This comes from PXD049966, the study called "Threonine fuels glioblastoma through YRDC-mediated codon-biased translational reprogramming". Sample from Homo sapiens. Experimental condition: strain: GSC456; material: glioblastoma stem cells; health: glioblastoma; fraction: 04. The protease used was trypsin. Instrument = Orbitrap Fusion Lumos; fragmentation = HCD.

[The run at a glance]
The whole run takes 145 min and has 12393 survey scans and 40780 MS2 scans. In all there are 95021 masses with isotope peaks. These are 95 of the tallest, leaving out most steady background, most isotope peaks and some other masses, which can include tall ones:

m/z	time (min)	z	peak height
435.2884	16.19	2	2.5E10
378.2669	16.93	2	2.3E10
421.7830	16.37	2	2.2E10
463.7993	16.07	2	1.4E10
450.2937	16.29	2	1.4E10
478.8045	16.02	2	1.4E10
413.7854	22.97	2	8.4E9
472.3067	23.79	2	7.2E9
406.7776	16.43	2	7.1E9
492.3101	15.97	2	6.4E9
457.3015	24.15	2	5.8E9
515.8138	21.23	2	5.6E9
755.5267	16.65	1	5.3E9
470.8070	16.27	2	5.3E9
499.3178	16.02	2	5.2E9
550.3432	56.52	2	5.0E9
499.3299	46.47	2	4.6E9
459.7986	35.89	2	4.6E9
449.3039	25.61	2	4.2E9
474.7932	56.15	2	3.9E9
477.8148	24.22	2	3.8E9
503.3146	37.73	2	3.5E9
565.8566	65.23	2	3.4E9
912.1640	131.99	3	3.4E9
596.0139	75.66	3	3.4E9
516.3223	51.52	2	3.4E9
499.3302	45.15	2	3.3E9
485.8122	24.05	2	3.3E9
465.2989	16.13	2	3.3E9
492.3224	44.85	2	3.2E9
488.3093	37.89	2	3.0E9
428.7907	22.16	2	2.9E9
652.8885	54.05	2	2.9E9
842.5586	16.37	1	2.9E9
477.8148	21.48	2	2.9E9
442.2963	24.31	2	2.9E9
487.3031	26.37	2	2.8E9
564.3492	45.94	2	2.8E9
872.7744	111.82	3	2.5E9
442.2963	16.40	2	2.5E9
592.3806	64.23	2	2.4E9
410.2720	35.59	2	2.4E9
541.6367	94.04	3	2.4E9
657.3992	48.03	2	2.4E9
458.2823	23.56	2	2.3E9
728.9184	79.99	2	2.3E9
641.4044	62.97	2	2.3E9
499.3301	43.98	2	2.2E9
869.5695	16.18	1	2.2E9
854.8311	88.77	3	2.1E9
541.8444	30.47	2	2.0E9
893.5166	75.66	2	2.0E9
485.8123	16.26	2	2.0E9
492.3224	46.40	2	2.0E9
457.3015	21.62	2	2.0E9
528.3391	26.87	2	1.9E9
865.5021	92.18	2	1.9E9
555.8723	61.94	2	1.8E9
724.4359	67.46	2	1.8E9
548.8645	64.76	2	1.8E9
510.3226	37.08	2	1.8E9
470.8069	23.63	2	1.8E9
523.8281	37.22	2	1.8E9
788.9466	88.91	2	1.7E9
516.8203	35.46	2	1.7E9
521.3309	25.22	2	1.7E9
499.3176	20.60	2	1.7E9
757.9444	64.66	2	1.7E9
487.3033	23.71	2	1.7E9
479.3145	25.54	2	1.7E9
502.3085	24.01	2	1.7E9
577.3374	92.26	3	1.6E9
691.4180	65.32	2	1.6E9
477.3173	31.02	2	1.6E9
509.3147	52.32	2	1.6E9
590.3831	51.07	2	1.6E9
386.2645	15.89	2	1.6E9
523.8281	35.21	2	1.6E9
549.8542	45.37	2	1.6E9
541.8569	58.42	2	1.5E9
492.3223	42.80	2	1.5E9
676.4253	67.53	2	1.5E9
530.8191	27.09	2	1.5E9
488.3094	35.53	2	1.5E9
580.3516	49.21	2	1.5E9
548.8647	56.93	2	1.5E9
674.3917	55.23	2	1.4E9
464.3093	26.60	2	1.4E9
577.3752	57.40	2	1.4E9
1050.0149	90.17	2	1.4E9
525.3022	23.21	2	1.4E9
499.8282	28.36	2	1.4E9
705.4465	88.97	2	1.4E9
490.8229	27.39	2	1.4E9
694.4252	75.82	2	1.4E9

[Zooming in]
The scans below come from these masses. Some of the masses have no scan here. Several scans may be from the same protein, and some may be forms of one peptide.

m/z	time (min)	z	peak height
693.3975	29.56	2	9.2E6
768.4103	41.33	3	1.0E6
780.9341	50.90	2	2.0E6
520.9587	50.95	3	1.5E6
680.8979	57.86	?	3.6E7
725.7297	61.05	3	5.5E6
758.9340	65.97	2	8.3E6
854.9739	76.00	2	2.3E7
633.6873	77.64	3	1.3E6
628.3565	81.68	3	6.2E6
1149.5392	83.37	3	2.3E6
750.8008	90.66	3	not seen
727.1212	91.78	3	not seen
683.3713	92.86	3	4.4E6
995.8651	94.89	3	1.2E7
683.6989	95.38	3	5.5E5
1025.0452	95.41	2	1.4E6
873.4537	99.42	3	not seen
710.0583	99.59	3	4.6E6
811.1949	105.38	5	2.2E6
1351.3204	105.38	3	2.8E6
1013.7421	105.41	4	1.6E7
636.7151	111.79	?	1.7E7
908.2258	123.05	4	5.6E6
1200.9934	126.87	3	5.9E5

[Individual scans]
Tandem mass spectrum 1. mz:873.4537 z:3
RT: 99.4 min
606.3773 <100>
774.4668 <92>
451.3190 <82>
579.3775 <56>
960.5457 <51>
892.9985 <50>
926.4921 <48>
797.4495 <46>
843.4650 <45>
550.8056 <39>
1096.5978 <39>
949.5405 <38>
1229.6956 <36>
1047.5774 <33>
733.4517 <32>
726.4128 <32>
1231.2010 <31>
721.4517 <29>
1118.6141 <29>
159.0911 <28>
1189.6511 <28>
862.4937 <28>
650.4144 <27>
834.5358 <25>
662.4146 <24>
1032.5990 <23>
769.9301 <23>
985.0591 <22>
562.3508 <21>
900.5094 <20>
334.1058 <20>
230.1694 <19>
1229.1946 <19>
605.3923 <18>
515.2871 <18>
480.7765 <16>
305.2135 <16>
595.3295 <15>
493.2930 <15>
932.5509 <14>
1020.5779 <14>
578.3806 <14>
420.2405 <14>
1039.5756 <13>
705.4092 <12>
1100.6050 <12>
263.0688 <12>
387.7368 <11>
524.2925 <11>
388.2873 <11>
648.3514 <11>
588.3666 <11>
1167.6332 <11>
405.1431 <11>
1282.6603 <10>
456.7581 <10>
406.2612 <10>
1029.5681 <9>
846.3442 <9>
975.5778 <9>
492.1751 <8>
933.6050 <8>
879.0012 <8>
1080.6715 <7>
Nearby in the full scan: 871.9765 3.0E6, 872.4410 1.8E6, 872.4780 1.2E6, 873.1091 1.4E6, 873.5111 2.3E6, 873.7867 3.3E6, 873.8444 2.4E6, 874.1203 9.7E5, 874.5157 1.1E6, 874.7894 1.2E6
Marked peaks:
451.3190	y1
579.3775	y2
726.4128	y3
797.4495	y4
926.4921	y5
1039.5756	y6
1096.5978	y7
1167.6332	y8
1282.6603	y9
406.2612	b1
493.2930	b2
606.3773	b3
774.4668	b5
960.5457	b6
1047.5774	b7
1118.6141	b8
1189.6511	b9
562.3508	y2-NH3
662.4146	y3-CH4SO
733.4517	y4-CH4SO
862.4937	y5-CH4SO
975.5778	y6-CH4SO
1032.5990	y7-CH4SO
588.3666	b3-H2O
1029.5681	b7-H2O
1100.6050	b8-H2O
578.3806	a3
932.5509	a6
263.0688	int(M[+15.9949]D)
334.1058	int(AM[+15.9949]D)
405.1431	int(AAM[+15.9949]D)
159.0911	immonium W
305.2135	tag ion
Candidates, best first: {"[+304.2071]-TSLPAWSAAM[+15.9949]DAGLEAM[+15.9949]QK[+304.2071]": "99%"}
Source protein: Triokinase/FMN cyclase (TKFC, Q3LXA3)

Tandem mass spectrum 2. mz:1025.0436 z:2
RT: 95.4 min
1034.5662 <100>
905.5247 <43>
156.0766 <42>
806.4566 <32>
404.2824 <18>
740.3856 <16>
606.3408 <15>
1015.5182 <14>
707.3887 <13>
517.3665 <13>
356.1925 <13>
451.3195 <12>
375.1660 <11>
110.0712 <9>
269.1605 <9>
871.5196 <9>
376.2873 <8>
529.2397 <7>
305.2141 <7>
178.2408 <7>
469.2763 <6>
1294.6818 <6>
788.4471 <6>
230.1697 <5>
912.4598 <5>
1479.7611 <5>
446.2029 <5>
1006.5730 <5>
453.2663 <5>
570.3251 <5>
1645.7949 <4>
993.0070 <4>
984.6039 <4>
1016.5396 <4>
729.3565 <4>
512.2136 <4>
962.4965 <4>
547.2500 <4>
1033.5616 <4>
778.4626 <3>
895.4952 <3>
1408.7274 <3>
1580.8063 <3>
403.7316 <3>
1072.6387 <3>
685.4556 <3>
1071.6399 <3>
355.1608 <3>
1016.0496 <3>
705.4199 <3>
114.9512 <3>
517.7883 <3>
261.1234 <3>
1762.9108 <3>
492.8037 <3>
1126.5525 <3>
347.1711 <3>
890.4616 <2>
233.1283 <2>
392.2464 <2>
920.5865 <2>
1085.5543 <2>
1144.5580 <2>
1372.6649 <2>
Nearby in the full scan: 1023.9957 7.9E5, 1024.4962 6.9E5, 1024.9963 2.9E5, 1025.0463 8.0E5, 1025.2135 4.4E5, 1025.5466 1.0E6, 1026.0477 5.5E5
Marked peaks:
156.0766	y1
269.1605	y2
356.1925	y3
469.2763	y4
570.3251	y5
1015.5182	y9
1144.5580	y10
1645.7949	y15
404.2824	b1
606.3408	b3
707.3887	b4
806.4566	b5
905.5247	b6
1034.5662	b7
1294.6818	b9
1408.7274	b10
1479.7611	b11
1580.8063	b12
1126.5525	y10-H2O
788.4471	b5-H2O
1762.9108	b14-H2O
376.2873	a1
778.4626	a5
1006.5730	a7
233.1283	int(PY-CO)
261.1234	int(PY)
375.1660	int(PYN)
446.2029	int(PYNA)
547.2500	int(PYNAT)
110.0712	immonium H
305.2141	tag ion
Candidates, best first: {"[+304.2071]-VSDTVVEPYNATLSIH": "99%"}
Source protein: Tubulin beta-3 chain (TUBB3, Q13509)

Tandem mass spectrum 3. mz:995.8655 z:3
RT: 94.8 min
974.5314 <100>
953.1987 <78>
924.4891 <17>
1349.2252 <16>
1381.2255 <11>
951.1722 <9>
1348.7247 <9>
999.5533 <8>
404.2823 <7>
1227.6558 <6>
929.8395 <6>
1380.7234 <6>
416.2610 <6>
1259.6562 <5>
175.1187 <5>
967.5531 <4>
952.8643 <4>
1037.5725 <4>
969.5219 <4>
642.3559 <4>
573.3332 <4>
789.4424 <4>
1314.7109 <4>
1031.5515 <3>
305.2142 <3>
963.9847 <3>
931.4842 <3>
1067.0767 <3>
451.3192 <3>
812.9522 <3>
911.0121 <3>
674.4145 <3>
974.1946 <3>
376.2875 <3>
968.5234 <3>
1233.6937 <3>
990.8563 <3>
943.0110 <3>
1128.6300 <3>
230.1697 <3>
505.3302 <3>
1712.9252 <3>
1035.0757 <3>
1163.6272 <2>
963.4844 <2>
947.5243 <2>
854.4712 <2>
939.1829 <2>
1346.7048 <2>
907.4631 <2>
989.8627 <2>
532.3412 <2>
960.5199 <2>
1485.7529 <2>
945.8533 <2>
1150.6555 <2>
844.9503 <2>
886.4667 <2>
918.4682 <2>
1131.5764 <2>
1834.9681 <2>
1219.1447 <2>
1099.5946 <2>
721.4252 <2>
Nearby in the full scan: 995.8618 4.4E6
Marked peaks:
175.1187	y1
416.2610	y4
642.3559	y6
924.4891	y9
1037.5725	y10
1150.6555	y11
404.2823	b1
532.3412	b2
789.4424	b4
573.3332	b7++
844.9503	b12++
918.4682	b13++
1031.5515	b15++
907.4631	y9-NH3
1233.6937	y12-CH4SO
1128.6300	b7-NH3
376.2875	a1
974.5314	precursor-CH4SO+++
989.8627	precursor-H2O+++
305.2142	tag ion
Candidates, best first: {"[+304.2071]-VQQELSRPGM[+15.9949]LEM[+15.9949]LLPGQPEAVAR": "90%"}
Source protein: Glutathione synthetase (GSS, P48637)

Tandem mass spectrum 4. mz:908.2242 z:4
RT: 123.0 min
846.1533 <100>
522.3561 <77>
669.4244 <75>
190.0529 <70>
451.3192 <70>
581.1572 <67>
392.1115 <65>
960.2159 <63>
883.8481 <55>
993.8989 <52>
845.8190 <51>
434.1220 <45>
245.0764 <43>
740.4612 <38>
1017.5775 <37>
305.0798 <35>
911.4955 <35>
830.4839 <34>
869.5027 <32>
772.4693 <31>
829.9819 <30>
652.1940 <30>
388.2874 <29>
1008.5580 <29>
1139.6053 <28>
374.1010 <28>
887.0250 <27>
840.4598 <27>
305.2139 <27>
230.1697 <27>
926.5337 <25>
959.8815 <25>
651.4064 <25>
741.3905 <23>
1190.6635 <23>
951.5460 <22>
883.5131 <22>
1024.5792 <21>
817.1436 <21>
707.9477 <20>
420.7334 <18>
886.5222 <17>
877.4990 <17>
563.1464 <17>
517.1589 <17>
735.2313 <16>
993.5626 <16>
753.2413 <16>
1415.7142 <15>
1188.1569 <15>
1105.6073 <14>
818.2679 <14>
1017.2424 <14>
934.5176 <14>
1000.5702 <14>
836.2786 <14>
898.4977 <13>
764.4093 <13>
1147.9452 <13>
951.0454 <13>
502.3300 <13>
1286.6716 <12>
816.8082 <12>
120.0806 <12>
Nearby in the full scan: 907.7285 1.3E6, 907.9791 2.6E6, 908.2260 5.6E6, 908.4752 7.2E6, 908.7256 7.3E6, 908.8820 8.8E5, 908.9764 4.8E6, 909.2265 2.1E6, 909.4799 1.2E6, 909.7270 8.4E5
Marked peaks:
451.3192	y1
522.3561	y2
669.4244	y3
740.4612	y4
869.5027	y5
651.4064	y6++
707.9477	y7++
772.4693	y8++
829.9819	y9++
886.5222	y10++
951.0454	y11++
1008.5580	y12++
816.8082	y13+++
845.8190	y14+++
883.5131	y15+++
959.8815	y17+++
993.5626	y18+++
1017.2424	y19+++
190.0529	b1
305.0798	b2
434.1220	b3
581.1572	b4
652.1940	b5
753.2413	b6
517.1589	b4-CH4SO
563.1464	b4-H2O
735.2313	b6-H2O
836.2786	b7-H2O
245.0764	int(DE)
374.1010	int(DEM[+15.9949]-H2O)
392.1115	int(DEM[+15.9949])
764.4093	int(SK[+304.2071]DE)
120.0806	immonium F
305.2139	tag ion
817.1436	y13+++ isotope
830.4839	y9++ isotope
846.1533	y14+++ isotope
883.8481	y15+++ isotope
887.0250	y10++ isotope
951.5460	y11++ isotope
960.2159	y17+++ isotope
993.8989	y18+++ isotope
1017.5775	y19+++ isotope
Candidates, best first: {"[+42.0106]-M[+15.9949]DEM[+15.9949]ATTQISK[+304.2071]DELDELK[+304.2071]EAFAK[+304.2071]": "99%"}
Source protein: Plastin-3 (PLS3, P13797)

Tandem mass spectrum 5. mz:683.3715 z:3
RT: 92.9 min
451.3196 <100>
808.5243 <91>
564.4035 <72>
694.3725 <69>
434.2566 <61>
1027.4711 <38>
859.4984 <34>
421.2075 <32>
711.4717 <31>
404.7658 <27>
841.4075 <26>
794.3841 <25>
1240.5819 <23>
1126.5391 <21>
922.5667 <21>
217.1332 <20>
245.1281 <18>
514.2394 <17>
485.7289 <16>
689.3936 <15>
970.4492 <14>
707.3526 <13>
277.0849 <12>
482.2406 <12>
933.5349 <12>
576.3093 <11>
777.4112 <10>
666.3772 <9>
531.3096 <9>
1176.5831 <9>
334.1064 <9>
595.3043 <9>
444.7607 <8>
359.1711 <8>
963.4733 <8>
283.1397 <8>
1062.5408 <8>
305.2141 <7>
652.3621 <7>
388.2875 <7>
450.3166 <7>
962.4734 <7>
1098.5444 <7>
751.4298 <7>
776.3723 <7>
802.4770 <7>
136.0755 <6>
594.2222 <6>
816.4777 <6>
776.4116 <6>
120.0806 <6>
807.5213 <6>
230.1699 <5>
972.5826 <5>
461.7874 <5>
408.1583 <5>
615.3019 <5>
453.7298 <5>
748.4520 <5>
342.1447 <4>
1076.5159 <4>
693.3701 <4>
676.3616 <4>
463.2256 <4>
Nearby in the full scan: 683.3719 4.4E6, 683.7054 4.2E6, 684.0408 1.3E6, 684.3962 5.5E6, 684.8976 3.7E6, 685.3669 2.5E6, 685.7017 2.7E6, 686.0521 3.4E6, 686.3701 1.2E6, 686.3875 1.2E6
Marked peaks:
451.3196	y1
564.4035	y2
711.4717	y3
808.5243	y4
404.7658	y4++
922.5667	y5
461.7874	y5++
434.2566	b1
531.3096	b2
694.3725	b3
841.4075	b4
970.4492	b5
1027.4711	b6
1126.5391	b7
1240.5819	b8
676.3616	b3-H2O
777.4112	b4-CH4SO
963.4733	b6-CH4SO
1062.5408	b7-CH4SO
1176.5831	b8-CH4SO
666.3772	a3
1098.5444	a7
217.1332	int(PF-CO)
245.1281	int(PF)
277.0849	int(M[+15.9949]E)
334.1064	int(M[+15.9949]EG)
359.1711	int(NPF)
408.1583	int(PYM[+15.9949])
594.2222	int(PYM[+15.9949]EG)
120.0806	immonium F
136.0755	immonium Y
305.2141	tag ion
Candidates, best first: {"[+304.2071]-EPYM[+15.9949]EGVNPFIK[+304.2071]": "99%"}
Source protein: Ras GTPase-activating protein 1 (RASA1, P20936)

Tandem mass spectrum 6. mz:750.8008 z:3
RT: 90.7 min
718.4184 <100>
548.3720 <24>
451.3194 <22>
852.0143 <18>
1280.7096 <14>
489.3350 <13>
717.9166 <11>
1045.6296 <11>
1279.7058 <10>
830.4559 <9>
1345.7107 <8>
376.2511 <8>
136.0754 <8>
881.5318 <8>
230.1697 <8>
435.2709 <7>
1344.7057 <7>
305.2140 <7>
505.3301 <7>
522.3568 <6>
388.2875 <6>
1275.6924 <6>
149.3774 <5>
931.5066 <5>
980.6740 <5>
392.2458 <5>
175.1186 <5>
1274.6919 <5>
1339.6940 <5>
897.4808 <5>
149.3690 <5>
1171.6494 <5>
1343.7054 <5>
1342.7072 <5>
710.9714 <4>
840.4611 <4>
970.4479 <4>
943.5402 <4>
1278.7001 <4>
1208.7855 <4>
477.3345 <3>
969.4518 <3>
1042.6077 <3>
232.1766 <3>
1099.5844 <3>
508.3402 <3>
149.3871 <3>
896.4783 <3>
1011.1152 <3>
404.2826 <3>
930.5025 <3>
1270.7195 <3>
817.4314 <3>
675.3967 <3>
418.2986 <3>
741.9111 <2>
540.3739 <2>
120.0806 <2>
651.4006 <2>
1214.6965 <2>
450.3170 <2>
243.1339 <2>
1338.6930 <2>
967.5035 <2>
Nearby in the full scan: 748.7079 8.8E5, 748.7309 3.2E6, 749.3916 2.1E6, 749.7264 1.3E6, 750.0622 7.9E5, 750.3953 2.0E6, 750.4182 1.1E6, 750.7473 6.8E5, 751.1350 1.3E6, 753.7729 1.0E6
Marked peaks:
451.3194	y1
548.3720	y2
980.6740	y3
540.3739	y4++
1208.7855	y5
710.9714	y7++
881.5318	y10++
376.2511	b1
489.3350	b2
830.4559	b5
943.5402	b6
1042.6077	b7
1171.6494	b8
1270.7195	b9
852.0143	b10++
305.2140	tag ion
Candidates, best first: {"[+304.2071]-ALPEDLVEVK[+304.2071]PK[+304.2071]": "99%"}
Source protein: Plastin-3 (PLS3, P13797)

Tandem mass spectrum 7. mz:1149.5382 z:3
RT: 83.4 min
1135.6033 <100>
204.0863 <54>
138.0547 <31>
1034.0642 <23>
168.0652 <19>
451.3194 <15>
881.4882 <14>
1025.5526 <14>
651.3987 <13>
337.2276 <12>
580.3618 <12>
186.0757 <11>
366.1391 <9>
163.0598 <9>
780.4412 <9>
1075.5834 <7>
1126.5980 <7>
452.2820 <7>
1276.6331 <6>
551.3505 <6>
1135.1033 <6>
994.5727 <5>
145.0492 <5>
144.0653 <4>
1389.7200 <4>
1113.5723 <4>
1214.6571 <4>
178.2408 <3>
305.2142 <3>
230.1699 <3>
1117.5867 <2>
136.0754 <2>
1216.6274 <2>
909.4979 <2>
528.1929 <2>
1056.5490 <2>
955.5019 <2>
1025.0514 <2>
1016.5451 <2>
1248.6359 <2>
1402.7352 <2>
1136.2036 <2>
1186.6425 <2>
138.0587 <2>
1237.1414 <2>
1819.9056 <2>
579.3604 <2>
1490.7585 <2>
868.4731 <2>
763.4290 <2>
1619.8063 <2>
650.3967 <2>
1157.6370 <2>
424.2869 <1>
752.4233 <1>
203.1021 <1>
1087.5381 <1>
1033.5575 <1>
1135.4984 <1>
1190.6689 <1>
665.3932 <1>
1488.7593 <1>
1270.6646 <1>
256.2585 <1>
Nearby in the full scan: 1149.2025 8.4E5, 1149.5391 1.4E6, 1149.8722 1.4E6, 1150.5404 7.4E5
Marked peaks:
451.3194	y1
580.3618	y2
651.3987	y3
780.4412	y4
881.4882	y5
994.5727	y6
1157.6370	y7
1214.6571	y8
1402.7352	y10
452.2820	b1
551.3505	b2
665.3932	b3
752.4233	b4
1186.6425	b8
1270.6646	b9-NH3
424.2869	a1
138.0547	oxonium HexNAc fragment
144.0653	oxonium HexNAc fragment
168.0652	oxonium HexNAc-2H2O
186.0757	oxonium HexNAc-H2O
204.0863	oxonium HexNAc
366.1391	oxonium HexHexNAc
528.1929	oxonium Hex2HexNAc
1034.0642	Y0++
1135.6033	Y1++
1237.1414	Y2++
136.0754	immonium Y
305.2142	tag ion
Candidates, best first: {"[+304.2071]-FVN[+1378.4757]STGYLTEAEK[+304.2071] isolated at M+1": "90%"}
Source protein: Formylglycine-generating enzyme (SUMF1, Q8NBK3)

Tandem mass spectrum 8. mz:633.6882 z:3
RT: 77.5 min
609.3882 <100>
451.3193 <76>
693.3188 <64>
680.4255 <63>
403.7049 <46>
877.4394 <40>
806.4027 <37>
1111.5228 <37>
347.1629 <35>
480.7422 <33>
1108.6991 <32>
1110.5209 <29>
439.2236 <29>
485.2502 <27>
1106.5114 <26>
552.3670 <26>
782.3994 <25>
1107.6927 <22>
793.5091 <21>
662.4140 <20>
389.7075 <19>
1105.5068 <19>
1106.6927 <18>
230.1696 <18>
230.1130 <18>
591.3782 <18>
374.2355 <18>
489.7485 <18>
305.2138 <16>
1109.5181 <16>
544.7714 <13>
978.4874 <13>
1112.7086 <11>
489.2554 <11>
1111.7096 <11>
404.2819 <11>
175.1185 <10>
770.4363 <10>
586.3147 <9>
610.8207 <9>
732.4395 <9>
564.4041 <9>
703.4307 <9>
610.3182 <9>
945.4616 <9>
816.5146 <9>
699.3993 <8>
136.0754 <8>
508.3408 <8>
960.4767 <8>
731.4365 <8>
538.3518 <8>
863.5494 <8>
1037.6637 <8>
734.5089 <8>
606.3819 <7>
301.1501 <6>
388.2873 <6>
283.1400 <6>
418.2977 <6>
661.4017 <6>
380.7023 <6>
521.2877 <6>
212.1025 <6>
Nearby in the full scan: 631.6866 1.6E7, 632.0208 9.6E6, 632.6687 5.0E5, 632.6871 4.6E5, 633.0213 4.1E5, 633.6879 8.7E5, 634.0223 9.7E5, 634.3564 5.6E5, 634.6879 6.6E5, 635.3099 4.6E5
Marked peaks:
451.3193	y1
552.3670	y2
609.3882	y3
680.4255	y4
793.5091	y5
693.3188	b3
806.4027	b4
877.4394	b5
978.4874	b6
591.3782	y3-H2O
662.4140	y4-H2O
960.4767	b6-H2O
212.1025	int(AGT-H2O)
230.1130	int(AGT)
283.1400	int(ATQ-H2O)
301.1501	int(ATQ)
305.2138	tag ion
Candidates, best first: {"[+304.2071]-C[+57.0215]P[+15.9949]DIATQLAGTK[+304.2071]": "75%", "other": "25%"}
Source protein: Glutathione synthetase (GSS, P48637), if the peptide is right

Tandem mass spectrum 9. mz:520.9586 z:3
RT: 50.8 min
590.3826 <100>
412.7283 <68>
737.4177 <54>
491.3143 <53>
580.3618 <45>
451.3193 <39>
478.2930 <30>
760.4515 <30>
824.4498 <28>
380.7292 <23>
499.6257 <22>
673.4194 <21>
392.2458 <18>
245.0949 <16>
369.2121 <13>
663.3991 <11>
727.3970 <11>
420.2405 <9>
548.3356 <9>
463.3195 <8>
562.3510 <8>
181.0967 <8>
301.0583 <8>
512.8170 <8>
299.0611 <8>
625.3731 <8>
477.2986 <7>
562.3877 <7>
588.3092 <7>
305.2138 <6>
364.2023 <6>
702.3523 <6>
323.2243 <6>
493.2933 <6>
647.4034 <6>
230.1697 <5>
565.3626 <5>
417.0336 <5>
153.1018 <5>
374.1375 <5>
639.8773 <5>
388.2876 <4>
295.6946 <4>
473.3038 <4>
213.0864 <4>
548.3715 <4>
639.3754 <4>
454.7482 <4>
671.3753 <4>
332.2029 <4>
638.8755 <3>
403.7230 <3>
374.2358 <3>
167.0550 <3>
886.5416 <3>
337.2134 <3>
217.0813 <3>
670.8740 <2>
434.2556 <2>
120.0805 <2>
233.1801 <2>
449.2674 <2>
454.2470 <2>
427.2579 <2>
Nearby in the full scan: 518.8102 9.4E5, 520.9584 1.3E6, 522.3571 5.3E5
Marked peaks:
451.3193	y1
580.3618	y2
727.3970	y3
364.2023	y3++
824.4498	y4
412.7283	y4++
392.2458	b1
491.3143	b2
590.3826	b3
737.4177	b4
562.3510	y2-H2O
663.3991	y3-CH4SO
332.2029	y3-CH4SO++
760.4515	y4-CH4SO
380.7292	y4-CH4SO++
403.7230	y4-H2O++
473.3038	b2-H2O
673.4194	b4-CH4SO
463.3195	a2
562.3877	a3
499.6257	precursor-CH4SO+++
245.0949	int(M[+15.9949]P)
374.1375	int(PM[+15.9949]E)
305.2138	tag ion
Candidates, best first: {"[+304.2071]-SVVM[+15.9949]PM[+15.9949]EK[+304.2071]": "99%"}
Source protein: Rab GTPase-binding effector protein 1 (RABEP1, Q15276)

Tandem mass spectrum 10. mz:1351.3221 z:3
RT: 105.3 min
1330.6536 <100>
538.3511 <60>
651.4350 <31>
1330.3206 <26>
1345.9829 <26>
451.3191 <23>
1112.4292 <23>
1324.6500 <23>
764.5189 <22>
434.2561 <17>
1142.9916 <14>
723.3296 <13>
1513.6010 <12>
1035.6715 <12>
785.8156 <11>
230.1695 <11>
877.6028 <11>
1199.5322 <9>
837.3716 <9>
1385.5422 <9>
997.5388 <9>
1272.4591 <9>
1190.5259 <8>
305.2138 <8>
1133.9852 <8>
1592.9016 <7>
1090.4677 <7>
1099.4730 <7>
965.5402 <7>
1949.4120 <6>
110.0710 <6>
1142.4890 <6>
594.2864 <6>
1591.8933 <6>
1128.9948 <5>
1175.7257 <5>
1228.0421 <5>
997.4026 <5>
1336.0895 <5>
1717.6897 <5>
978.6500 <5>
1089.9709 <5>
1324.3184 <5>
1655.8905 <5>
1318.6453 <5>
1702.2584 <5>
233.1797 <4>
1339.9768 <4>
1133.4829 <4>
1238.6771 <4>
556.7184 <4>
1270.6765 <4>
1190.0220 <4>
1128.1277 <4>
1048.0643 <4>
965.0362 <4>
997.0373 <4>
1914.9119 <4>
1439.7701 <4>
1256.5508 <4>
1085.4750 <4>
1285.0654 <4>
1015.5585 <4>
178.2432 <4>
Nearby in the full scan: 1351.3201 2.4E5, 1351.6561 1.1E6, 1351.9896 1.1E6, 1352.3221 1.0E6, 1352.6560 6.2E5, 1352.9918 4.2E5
Marked peaks:
451.3191	y1
538.3511	y2
651.4350	y3
764.5189	y4
877.6028	y5
978.6500	y6
1035.6715	y7
1655.8905	y15
997.0373	y18++
434.2561	b1
594.2864	b2
723.3296	b3
837.3716	b4
997.4026	b5
1112.4292	b6
1272.4591	b7
1385.5422	b8
1513.6010	b9
1717.6897	b11
1142.4890	b16++
1175.7257	y9-CH4SO
1591.8933	y15-CH4SO
965.0362	y18-CH4SO++
1089.9709	b15-H2O++
1090.4677	b15-NH3++
1133.4829	b16-H2O++
1133.9852	b16-NH3++
1190.0220	b17-H2O++
1190.5259	b17-NH3++
110.0710	immonium H
305.2138	tag ion
965.5402	y18-CH4SO++ isotope
997.5388	y18++ isotope
1142.9916	b16++ isotope
1592.9016	y15-CH4SO isotope
Candidates, best first: {"[+304.2071]-EC[+57.0215]ENC[+57.0215]DC[+57.0215]LQGFQLTHSLGGGTGSGM[+15.9949]GTLLISK[+304.2071]": "99%"}
Source protein: Tubulin beta-3 chain (TUBB3, Q13509)

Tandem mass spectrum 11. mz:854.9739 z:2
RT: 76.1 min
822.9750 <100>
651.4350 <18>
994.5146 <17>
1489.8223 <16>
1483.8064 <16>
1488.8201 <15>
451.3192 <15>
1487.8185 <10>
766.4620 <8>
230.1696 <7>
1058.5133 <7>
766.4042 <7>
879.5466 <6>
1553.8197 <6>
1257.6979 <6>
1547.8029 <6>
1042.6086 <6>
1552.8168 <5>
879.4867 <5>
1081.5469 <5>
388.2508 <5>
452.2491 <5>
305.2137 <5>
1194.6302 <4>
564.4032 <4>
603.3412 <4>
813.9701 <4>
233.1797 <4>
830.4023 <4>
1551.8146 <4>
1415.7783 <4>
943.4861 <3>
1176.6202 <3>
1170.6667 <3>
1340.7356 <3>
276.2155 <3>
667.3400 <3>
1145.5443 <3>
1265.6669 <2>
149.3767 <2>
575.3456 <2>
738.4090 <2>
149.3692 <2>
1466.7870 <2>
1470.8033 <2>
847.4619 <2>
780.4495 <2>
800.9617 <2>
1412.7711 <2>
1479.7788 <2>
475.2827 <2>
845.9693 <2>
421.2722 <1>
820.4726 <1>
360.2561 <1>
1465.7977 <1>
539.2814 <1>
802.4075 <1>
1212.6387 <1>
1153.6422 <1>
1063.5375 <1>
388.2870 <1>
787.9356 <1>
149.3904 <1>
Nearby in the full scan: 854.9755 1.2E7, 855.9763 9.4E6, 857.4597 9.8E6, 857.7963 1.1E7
Marked peaks:
451.3192	y1
564.4032	y2
651.4350	y3
766.4620	y4
879.5466	y5
1042.6086	y6
1170.6667	y7
1257.6979	y8
452.2491	b1
539.2814	b2
667.3400	b3
830.4023	b4
943.4861	b5
1058.5133	b6
1145.5443	b7
1153.6422	y7-NH3
475.2827	b2-CH4SO
603.3412	b3-CH4SO
766.4042	b4-CH4SO
879.4867	b5-CH4SO
994.5146	b6-CH4SO
1081.5469	b7-CH4SO
1194.6302	b8-CH4SO
802.4075	a4
822.9750	precursor-CH4SO++
845.9693	precursor-H2O++
305.2137	tag ion
Candidates, best first: {"[+304.2071]-M[+15.9949]SQYLDSLK[+304.2071]": "99%"}
Source protein: NADH-cytochrome b5 reductase 1 (CYB5R1, Q9UHQ9)

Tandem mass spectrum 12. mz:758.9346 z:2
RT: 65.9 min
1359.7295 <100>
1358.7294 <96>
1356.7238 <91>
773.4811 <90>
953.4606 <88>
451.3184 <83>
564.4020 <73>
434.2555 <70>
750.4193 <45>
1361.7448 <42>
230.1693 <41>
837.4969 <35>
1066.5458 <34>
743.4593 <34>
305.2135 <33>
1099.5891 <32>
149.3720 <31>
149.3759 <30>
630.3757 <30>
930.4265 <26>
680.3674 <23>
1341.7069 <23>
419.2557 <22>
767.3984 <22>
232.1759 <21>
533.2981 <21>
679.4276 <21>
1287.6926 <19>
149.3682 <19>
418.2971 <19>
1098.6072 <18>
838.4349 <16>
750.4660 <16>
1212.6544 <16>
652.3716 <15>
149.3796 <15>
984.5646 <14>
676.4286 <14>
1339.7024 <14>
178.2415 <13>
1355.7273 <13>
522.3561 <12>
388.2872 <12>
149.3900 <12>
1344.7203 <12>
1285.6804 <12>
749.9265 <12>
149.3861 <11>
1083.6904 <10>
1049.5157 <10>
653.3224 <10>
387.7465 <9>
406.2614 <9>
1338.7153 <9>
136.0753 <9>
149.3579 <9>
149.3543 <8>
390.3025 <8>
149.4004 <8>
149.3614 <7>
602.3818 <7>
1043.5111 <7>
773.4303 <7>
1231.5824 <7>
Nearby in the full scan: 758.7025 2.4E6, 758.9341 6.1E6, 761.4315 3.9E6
Marked peaks:
451.3184	y1
564.4020	y2
679.4276	y3
750.4660	y4
837.4969	y5
984.5646	y6
1098.6072	y7
419.2557	b1
533.2981	b2
680.3674	b3
767.3984	b4
838.4349	b5
953.4606	b6
1066.5458	b7
1049.5157	b7-NH3
652.3716	a3
749.9265	precursor-H2O++
750.4193	precursor-NH3++
305.2135	tag ion
Candidates, best first: {"[+304.2071]-NNFSADIK[+304.2071]": "99%"}
Source protein: Plastin-3 (PLS3, P13797)

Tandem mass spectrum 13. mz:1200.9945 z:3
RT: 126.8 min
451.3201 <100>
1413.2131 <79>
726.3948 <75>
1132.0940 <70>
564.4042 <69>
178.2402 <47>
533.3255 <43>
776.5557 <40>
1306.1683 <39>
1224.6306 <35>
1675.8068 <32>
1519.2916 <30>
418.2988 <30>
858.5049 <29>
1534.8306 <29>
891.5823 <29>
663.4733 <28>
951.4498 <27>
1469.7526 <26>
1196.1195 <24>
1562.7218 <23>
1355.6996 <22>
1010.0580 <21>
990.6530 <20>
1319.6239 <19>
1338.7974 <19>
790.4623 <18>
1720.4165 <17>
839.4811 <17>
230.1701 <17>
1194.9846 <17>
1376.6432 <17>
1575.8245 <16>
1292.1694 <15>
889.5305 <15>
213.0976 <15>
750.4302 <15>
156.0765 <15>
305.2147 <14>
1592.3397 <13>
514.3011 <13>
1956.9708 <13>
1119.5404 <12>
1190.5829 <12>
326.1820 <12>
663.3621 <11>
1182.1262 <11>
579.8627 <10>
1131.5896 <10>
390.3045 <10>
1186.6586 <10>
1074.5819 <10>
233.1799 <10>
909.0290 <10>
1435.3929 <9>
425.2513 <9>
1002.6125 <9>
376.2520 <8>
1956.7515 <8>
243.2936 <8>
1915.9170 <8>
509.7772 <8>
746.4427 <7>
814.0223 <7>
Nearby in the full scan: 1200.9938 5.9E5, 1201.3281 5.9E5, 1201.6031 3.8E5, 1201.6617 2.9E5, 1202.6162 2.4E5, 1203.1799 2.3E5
Marked peaks:
451.3201	y1
564.4042	y2
663.4733	y3
776.5557	y4
891.5823	y5
990.6530	y6
1338.7974	y9
1534.8306	y25++
1592.3397	y26++
418.2988	b1
533.3255	b2
790.4623	b5
889.5305	b6
1002.6125	b7
579.8627	b8++
858.5049	b13++
909.0290	b14++
1010.0580	b16++
1074.5819	b17++
1132.0940	b18++
1196.1195	b19++
1224.6306	b20++
1306.1683	b21++
1355.6996	b22++
1413.2131	b23++
1469.7526	b24++
1519.2916	b25++
1575.8245	b26++
390.3045	a1
1194.9846	precursor-H2O+++
305.2147	tag ion
Candidates, best first: {"[+304.2071]-IDGSLVIRPYTPVTSDEDQGYVDLVIK[+304.2071]": "99%"}
Source protein: NADH-cytochrome b5 reductase 1 (CYB5R1, Q9UHQ9)

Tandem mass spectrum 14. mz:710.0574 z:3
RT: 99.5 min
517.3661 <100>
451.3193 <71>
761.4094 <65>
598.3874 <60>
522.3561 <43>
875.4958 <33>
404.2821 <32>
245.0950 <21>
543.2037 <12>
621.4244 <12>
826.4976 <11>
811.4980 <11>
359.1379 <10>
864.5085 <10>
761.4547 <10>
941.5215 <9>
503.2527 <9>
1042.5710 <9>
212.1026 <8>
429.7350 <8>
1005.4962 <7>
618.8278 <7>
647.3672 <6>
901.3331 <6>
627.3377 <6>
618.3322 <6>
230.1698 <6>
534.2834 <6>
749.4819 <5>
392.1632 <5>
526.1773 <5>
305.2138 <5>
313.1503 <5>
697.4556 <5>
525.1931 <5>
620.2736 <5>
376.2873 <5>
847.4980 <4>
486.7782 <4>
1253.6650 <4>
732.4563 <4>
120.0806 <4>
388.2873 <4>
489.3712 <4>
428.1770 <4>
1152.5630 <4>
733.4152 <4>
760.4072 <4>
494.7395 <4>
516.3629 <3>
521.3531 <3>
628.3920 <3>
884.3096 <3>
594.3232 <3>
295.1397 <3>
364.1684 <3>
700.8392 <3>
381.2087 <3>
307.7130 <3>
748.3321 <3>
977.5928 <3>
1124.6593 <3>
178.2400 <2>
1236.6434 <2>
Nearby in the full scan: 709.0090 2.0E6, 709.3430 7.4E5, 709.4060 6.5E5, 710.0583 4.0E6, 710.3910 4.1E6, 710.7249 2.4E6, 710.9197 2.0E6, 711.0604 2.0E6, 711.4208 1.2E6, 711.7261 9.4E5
Marked peaks:
451.3193	y1
598.3874	y2
826.4976	y4
941.5215	y5
1042.5710	y6
1253.6650	y8
627.3377	y8++
404.2821	b1
517.3661	b2
761.4547	b4
875.4958	b5
1236.6434	y8-NH3
618.3322	y8-H2O++
618.8278	y8-NH3++
697.4556	b4-CH4SO
811.4980	b5-CH4SO
376.2873	a1
489.3712	a2
847.4980	a5
212.1026	int(NP)
245.0950	int(PM[+15.9949])
295.1397	int(PNT-H2O)
313.1503	int(PNT)
359.1379	int(PM[+15.9949]N)
428.1770	int(PNTD)
543.2037	int(PNTDD)
120.0806	immonium F
305.2138	tag ion
Candidates, best first: {"[+304.2071]-VIPM[+15.9949]NPNTDDLFK[+304.2071]": "99%"}
Source protein: Plastin-3 (PLS3, P13797)

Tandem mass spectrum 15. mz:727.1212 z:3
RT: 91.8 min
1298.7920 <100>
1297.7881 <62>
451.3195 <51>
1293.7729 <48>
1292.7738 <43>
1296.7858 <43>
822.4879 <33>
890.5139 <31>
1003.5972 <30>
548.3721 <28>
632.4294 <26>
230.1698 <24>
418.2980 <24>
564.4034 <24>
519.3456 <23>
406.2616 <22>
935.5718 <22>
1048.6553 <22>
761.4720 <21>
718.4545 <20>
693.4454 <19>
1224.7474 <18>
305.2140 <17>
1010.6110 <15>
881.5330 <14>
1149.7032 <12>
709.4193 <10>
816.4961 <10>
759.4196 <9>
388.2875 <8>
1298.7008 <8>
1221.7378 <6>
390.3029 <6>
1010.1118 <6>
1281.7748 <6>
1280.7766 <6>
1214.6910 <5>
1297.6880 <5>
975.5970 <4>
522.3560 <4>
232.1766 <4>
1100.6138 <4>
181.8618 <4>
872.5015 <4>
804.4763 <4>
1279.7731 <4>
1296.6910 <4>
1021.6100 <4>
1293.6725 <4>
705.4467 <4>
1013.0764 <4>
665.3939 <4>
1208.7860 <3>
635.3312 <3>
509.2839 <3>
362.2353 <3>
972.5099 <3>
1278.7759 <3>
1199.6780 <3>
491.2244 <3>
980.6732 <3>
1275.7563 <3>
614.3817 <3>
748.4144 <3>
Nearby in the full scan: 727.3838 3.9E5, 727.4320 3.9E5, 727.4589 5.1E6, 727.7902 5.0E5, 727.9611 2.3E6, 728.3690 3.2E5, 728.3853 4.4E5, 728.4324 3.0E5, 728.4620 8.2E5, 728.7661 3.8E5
Compared with scan 6, this peptide measures about 71.04 Da lighter. The peaks in common include scan 6's y1, y2, y3, y5 and y10++. Moved by the same mass: scan 6's b2 to 418.2980 (b1 here), b5 to 759.4196 (b4 here), b6 to 872.5015 (b5 here), b8 to 1100.6138 (b7 here), b9 to 1199.6780 (b8 here).
Marked peaks:
451.3195	y1
548.3721	y2
980.6732	y3
1208.7860	y5
881.5330	y10++
418.2980	b1
759.4196	b4
872.5015	b5
1100.6138	b7
1199.6780	b8
816.4961	b9++
390.3029	a1
305.2140	tag ion
Candidates, best first: {"[+304.2071]-LPEDLVEVK[+304.2071]PK[+304.2071]": "99%"}
Source protein: Plastin-3 (PLS3, P13797)

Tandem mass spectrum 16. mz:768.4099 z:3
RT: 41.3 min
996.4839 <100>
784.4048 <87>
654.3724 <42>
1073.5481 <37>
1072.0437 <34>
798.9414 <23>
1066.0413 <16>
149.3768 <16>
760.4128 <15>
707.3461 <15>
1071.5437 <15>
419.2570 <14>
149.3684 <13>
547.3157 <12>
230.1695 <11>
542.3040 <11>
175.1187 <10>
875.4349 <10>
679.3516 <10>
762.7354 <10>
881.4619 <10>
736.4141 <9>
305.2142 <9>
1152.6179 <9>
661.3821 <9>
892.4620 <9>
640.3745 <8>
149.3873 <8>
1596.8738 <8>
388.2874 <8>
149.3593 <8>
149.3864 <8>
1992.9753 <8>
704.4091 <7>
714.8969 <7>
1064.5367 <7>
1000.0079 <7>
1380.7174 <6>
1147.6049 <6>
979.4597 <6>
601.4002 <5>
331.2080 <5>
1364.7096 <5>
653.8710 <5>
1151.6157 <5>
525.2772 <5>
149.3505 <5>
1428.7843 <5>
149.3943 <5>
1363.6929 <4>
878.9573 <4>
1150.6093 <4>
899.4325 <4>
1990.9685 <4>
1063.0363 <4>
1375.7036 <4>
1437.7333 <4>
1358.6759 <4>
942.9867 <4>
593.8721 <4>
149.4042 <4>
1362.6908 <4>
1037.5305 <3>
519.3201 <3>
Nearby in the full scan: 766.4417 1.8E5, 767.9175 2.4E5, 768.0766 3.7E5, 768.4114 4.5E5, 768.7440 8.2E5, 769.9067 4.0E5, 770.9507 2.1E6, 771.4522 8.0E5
Marked peaks:
175.1187	y1
331.2080	y3
542.3040	y5
784.4048	y9
899.4325	y10
996.4839	y11
1428.7843	y12
714.8969	y12++
1596.8738	y14
798.9414	y14++
878.9573	y15++
942.9867	y16++
419.2570	b1
547.3157	b2
707.3461	b3
875.4349	b5
654.3724	b6++
760.4128	b8++
881.4619	b12++
525.2772	y5-NH3
979.4597	y11-NH3
519.3201	a2
679.3516	a3
762.7354	precursor-NH3+++
601.4002	int(PAK[+304.2071])
305.2142	tag ion
Candidates, best first: {"[+304.2071]-NQC[+57.0215]PAK[+304.2071]PDGGGAPNGVR": "99%"}
Source protein: Sphingosine-1-phosphate phosphatase 1 (SGPP1, Q9BX95)

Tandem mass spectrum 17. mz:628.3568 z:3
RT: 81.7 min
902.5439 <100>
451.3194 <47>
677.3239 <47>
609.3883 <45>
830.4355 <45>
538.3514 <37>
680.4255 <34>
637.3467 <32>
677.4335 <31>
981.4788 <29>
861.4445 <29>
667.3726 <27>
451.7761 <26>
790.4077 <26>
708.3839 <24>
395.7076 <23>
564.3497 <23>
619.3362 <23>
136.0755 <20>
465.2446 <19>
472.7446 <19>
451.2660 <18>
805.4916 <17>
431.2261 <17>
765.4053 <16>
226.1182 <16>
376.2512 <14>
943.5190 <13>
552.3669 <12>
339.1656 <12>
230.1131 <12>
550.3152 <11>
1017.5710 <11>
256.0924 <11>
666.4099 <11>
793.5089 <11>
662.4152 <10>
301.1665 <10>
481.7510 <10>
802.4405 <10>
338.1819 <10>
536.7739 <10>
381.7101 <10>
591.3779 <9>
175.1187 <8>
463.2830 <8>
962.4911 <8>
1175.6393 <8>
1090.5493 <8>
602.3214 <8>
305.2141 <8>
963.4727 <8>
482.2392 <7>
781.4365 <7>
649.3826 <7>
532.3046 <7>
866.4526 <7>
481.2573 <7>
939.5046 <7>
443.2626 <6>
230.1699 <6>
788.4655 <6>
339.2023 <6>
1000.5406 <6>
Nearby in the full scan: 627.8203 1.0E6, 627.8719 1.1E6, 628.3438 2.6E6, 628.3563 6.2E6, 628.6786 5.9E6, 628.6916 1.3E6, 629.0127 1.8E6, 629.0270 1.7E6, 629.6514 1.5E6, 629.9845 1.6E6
Marked peaks:
451.3194	y1
552.3669	y2
609.3883	y3
680.4255	y4
793.5089	y5
465.2446	b1
677.3239	b3
790.4077	b4
861.4445	b5
962.4911	b6
1090.5493	b7
591.3779	y3-H2O
662.4152	y4-H2O
230.1131	int(AGT)
305.2141	tag ion
Candidates, best first: {"[+304.2071]-C[+57.0215]PDIATQLAGTK[+304.2071]": "99%"}
Source protein: Glutathione synthetase (GSS, P48637)

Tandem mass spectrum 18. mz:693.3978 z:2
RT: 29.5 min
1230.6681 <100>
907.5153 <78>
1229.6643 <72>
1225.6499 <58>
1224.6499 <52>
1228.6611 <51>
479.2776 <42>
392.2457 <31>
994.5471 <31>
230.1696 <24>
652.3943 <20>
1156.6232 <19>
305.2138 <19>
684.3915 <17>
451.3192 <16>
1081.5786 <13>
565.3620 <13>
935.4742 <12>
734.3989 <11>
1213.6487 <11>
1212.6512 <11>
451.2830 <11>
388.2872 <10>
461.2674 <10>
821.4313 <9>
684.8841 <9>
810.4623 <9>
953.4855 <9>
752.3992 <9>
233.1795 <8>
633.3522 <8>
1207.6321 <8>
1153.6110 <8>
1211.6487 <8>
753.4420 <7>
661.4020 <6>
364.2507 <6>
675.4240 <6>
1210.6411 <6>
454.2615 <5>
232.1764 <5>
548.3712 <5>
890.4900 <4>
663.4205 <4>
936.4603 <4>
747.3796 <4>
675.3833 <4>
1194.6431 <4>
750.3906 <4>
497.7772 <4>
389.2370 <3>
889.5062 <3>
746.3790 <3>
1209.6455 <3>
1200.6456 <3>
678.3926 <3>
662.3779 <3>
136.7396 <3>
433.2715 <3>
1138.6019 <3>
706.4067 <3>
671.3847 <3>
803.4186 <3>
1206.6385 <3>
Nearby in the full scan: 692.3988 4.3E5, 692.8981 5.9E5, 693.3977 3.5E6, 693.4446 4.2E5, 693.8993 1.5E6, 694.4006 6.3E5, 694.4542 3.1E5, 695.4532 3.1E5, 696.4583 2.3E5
Marked peaks:
451.3192	y1
565.3620	y2
652.3943	y3
753.4420	y4
810.4623	y5
907.5153	y6
454.2615	y6++
994.5471	y7
497.7772	y7++
392.2457	b1
479.2776	b2
633.3522	b4
734.3989	b5
821.4313	b6
935.4742	b7
889.5062	y6-H2O
890.4900	y6-NH3
461.2674	b2-H2O
803.4186	b6-H2O
364.2507	a1
451.2830	a2
706.4067	a5
684.3915	precursor-H2O++
684.8841	precursor-NH3++
305.2138	tag ion
Candidates, best first: {"[+304.2071]-SSPGTSNK[+304.2071]": "99%"}
Source protein: Ras GTPase-activating protein 1 (RASA1, P20936)

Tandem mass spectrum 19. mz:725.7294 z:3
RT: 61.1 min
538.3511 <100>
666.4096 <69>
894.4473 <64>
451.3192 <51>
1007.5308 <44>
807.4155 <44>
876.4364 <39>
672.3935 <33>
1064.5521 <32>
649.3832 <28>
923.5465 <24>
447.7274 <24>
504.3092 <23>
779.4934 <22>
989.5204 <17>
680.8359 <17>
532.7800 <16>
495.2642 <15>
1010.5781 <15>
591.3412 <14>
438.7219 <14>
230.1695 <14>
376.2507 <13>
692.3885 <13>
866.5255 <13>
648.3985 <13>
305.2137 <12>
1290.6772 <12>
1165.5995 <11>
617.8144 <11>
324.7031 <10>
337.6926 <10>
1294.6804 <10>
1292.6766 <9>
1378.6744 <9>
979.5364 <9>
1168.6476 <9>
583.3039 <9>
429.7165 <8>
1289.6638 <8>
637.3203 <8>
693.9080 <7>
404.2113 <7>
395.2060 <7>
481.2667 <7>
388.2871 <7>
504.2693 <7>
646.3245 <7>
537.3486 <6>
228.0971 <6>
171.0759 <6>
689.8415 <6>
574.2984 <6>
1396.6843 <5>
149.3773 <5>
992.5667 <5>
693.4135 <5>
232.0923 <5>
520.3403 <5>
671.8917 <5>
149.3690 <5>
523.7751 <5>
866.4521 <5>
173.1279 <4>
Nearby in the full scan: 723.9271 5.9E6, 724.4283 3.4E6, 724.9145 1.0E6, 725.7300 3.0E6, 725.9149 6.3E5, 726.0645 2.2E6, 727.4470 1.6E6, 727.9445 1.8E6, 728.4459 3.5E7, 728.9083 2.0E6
Marked peaks:
451.3192	y1
538.3511	y2
666.4096	y3
779.4934	y4
866.5255	y5
923.5465	y6
1010.5781	y7
1168.6476	y9
376.2507	b1
504.3092	b2
591.3412	b3
692.3885	b4
807.4155	b5
894.4473	b6
1007.5308	b7
1064.5521	b8
1165.5995	b9
1396.6843	b12
520.3403	y2-H2O
648.3985	y3-H2O
649.3832	y3-NH3
324.7031	y3-H2O++
992.5667	y7-H2O
876.4364	b6-H2O
989.5204	b7-H2O
1378.6744	b12-H2O
866.4521	a6
979.5364	a7
232.0923	int(SGS)
305.2137	tag ion
Candidates, best first: {"[+304.2071]-AQSTDSLGTSGSLQSK[+304.2071]": "99%"}
Source protein: Rab GTPase-binding effector protein 1 (RABEP1, Q15276)

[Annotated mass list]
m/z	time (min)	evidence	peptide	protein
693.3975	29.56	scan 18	[+304.2071]-SSPGTSNK[+304.2071]	RASA1
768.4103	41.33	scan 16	[+304.2071]-NQC[+57.0215]PAK[+304.2071]PDGGGAPNGVR	SGPP1
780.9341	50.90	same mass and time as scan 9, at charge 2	[+304.2071]-SVVM[+15.9949]PM[+15.9949]EK[+304.2071]	RABEP1
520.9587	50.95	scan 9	[+304.2071]-SVVM[+15.9949]PM[+15.9949]EK[+304.2071]	RABEP1
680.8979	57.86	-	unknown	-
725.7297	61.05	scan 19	[+304.2071]-AQSTDSLGTSGSLQSK[+304.2071]	RABEP1
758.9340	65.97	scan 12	[+304.2071]-NNFSADIK[+304.2071]	PLS3
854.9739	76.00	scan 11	[+304.2071]-M[+15.9949]SQYLDSLK[+304.2071]	CYB5R1
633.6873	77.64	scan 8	[+304.2071]-C[+57.0215]P[+15.9949]DIATQLAGTK[+304.2071] (uncertain)	GSS, if the peptide is right
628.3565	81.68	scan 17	[+304.2071]-C[+57.0215]PDIATQLAGTK[+304.2071]	GSS
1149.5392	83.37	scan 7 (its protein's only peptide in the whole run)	[+304.2071]-FVN[+1378.4757]STGYLTEAEK[+304.2071] isolated at M+1	SUMF1 (rests on one peptide)
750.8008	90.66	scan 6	[+304.2071]-ALPEDLVEVK[+304.2071]PK[+304.2071]	PLS3
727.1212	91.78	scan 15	[+304.2071]-LPEDLVEVK[+304.2071]PK[+304.2071]	PLS3
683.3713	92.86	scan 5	[+304.2071]-EPYM[+15.9949]EGVNPFIK[+304.2071]	RASA1
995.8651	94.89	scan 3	[+304.2071]-VQQELSRPGM[+15.9949]LEM[+15.9949]LLPGQPEAVAR	GSS
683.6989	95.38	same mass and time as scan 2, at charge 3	[+304.2071]-VSDTVVEPYNATLSIH	TUBB3
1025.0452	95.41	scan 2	[+304.2071]-VSDTVVEPYNATLSIH	TUBB3
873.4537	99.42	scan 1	[+304.2071]-TSLPAWSAAM[+15.9949]DAGLEAM[+15.9949]QK[+304.2071]	TKFC
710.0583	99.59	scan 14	[+304.2071]-VIPM[+15.9949]NPNTDDLFK[+304.2071]	PLS3
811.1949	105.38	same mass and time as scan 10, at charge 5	[+304.2071]-EC[+57.0215]ENC[+57.0215]DC[+57.0215]LQGFQLTHSLGGGTGSGM[+15.9949]GTLLISK[+304.2071]	TUBB3
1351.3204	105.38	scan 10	[+304.2071]-EC[+57.0215]ENC[+57.0215]DC[+57.0215]LQGFQLTHSLGGGTGSGM[+15.9949]GTLLISK[+304.2071]	TUBB3
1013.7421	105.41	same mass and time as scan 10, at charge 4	[+304.2071]-EC[+57.0215]ENC[+57.0215]DC[+57.0215]LQGFQLTHSLGGGTGSGM[+15.9949]GTLLISK[+304.2071]	TUBB3
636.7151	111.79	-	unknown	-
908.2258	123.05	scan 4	[+42.0106]-M[+15.9949]DEM[+15.9949]ATTQISK[+304.2071]DELDELK[+304.2071]EAFAK[+304.2071]	PLS3
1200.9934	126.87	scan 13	[+304.2071]-IDGSLVIRPYTPVTSDEDQGYVDLVIK[+304.2071]	CYB5R1

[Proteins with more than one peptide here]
- Scans 2 and 10: 2 peptides of Tubulin beta-3 chain (TUBB3, Q13509). These scans cover residues 123-154 and 175-190 of its 450 residues.
- Scans 3 and 17: 2 peptides of Glutathione synthetase (GSS, P48637). These scans cover residues 294-305 and 307-330 of its 474 residues. Scan 8 may belong here too.
- Scans 4, 6, 12, 14 and 15: 5 peptides of Plastin-3 (PLS3, P13797). These scans cover residues 1-23, 146-158, 290-297 and 602-613 of its 630 residues.
- Scans 5 and 18: 2 peptides of Ras GTPase-activating protein 1 (RASA1, P20936). These scans cover residues 581-588 and 950-961 of its 1047 residues.
- Scans 9 and 19: 2 peptides of Rab GTPase-binding effector protein 1 (RABEP1, Q15276). These scans cover residues 186-193 and 405-420 of its 862 residues.
- Scans 11 and 13: 2 peptides of NADH-cytochrome b5 reductase 1 (CYB5R1, Q9UHQ9). These scans cover residues 89-115 and 131-139 of its 305 residues.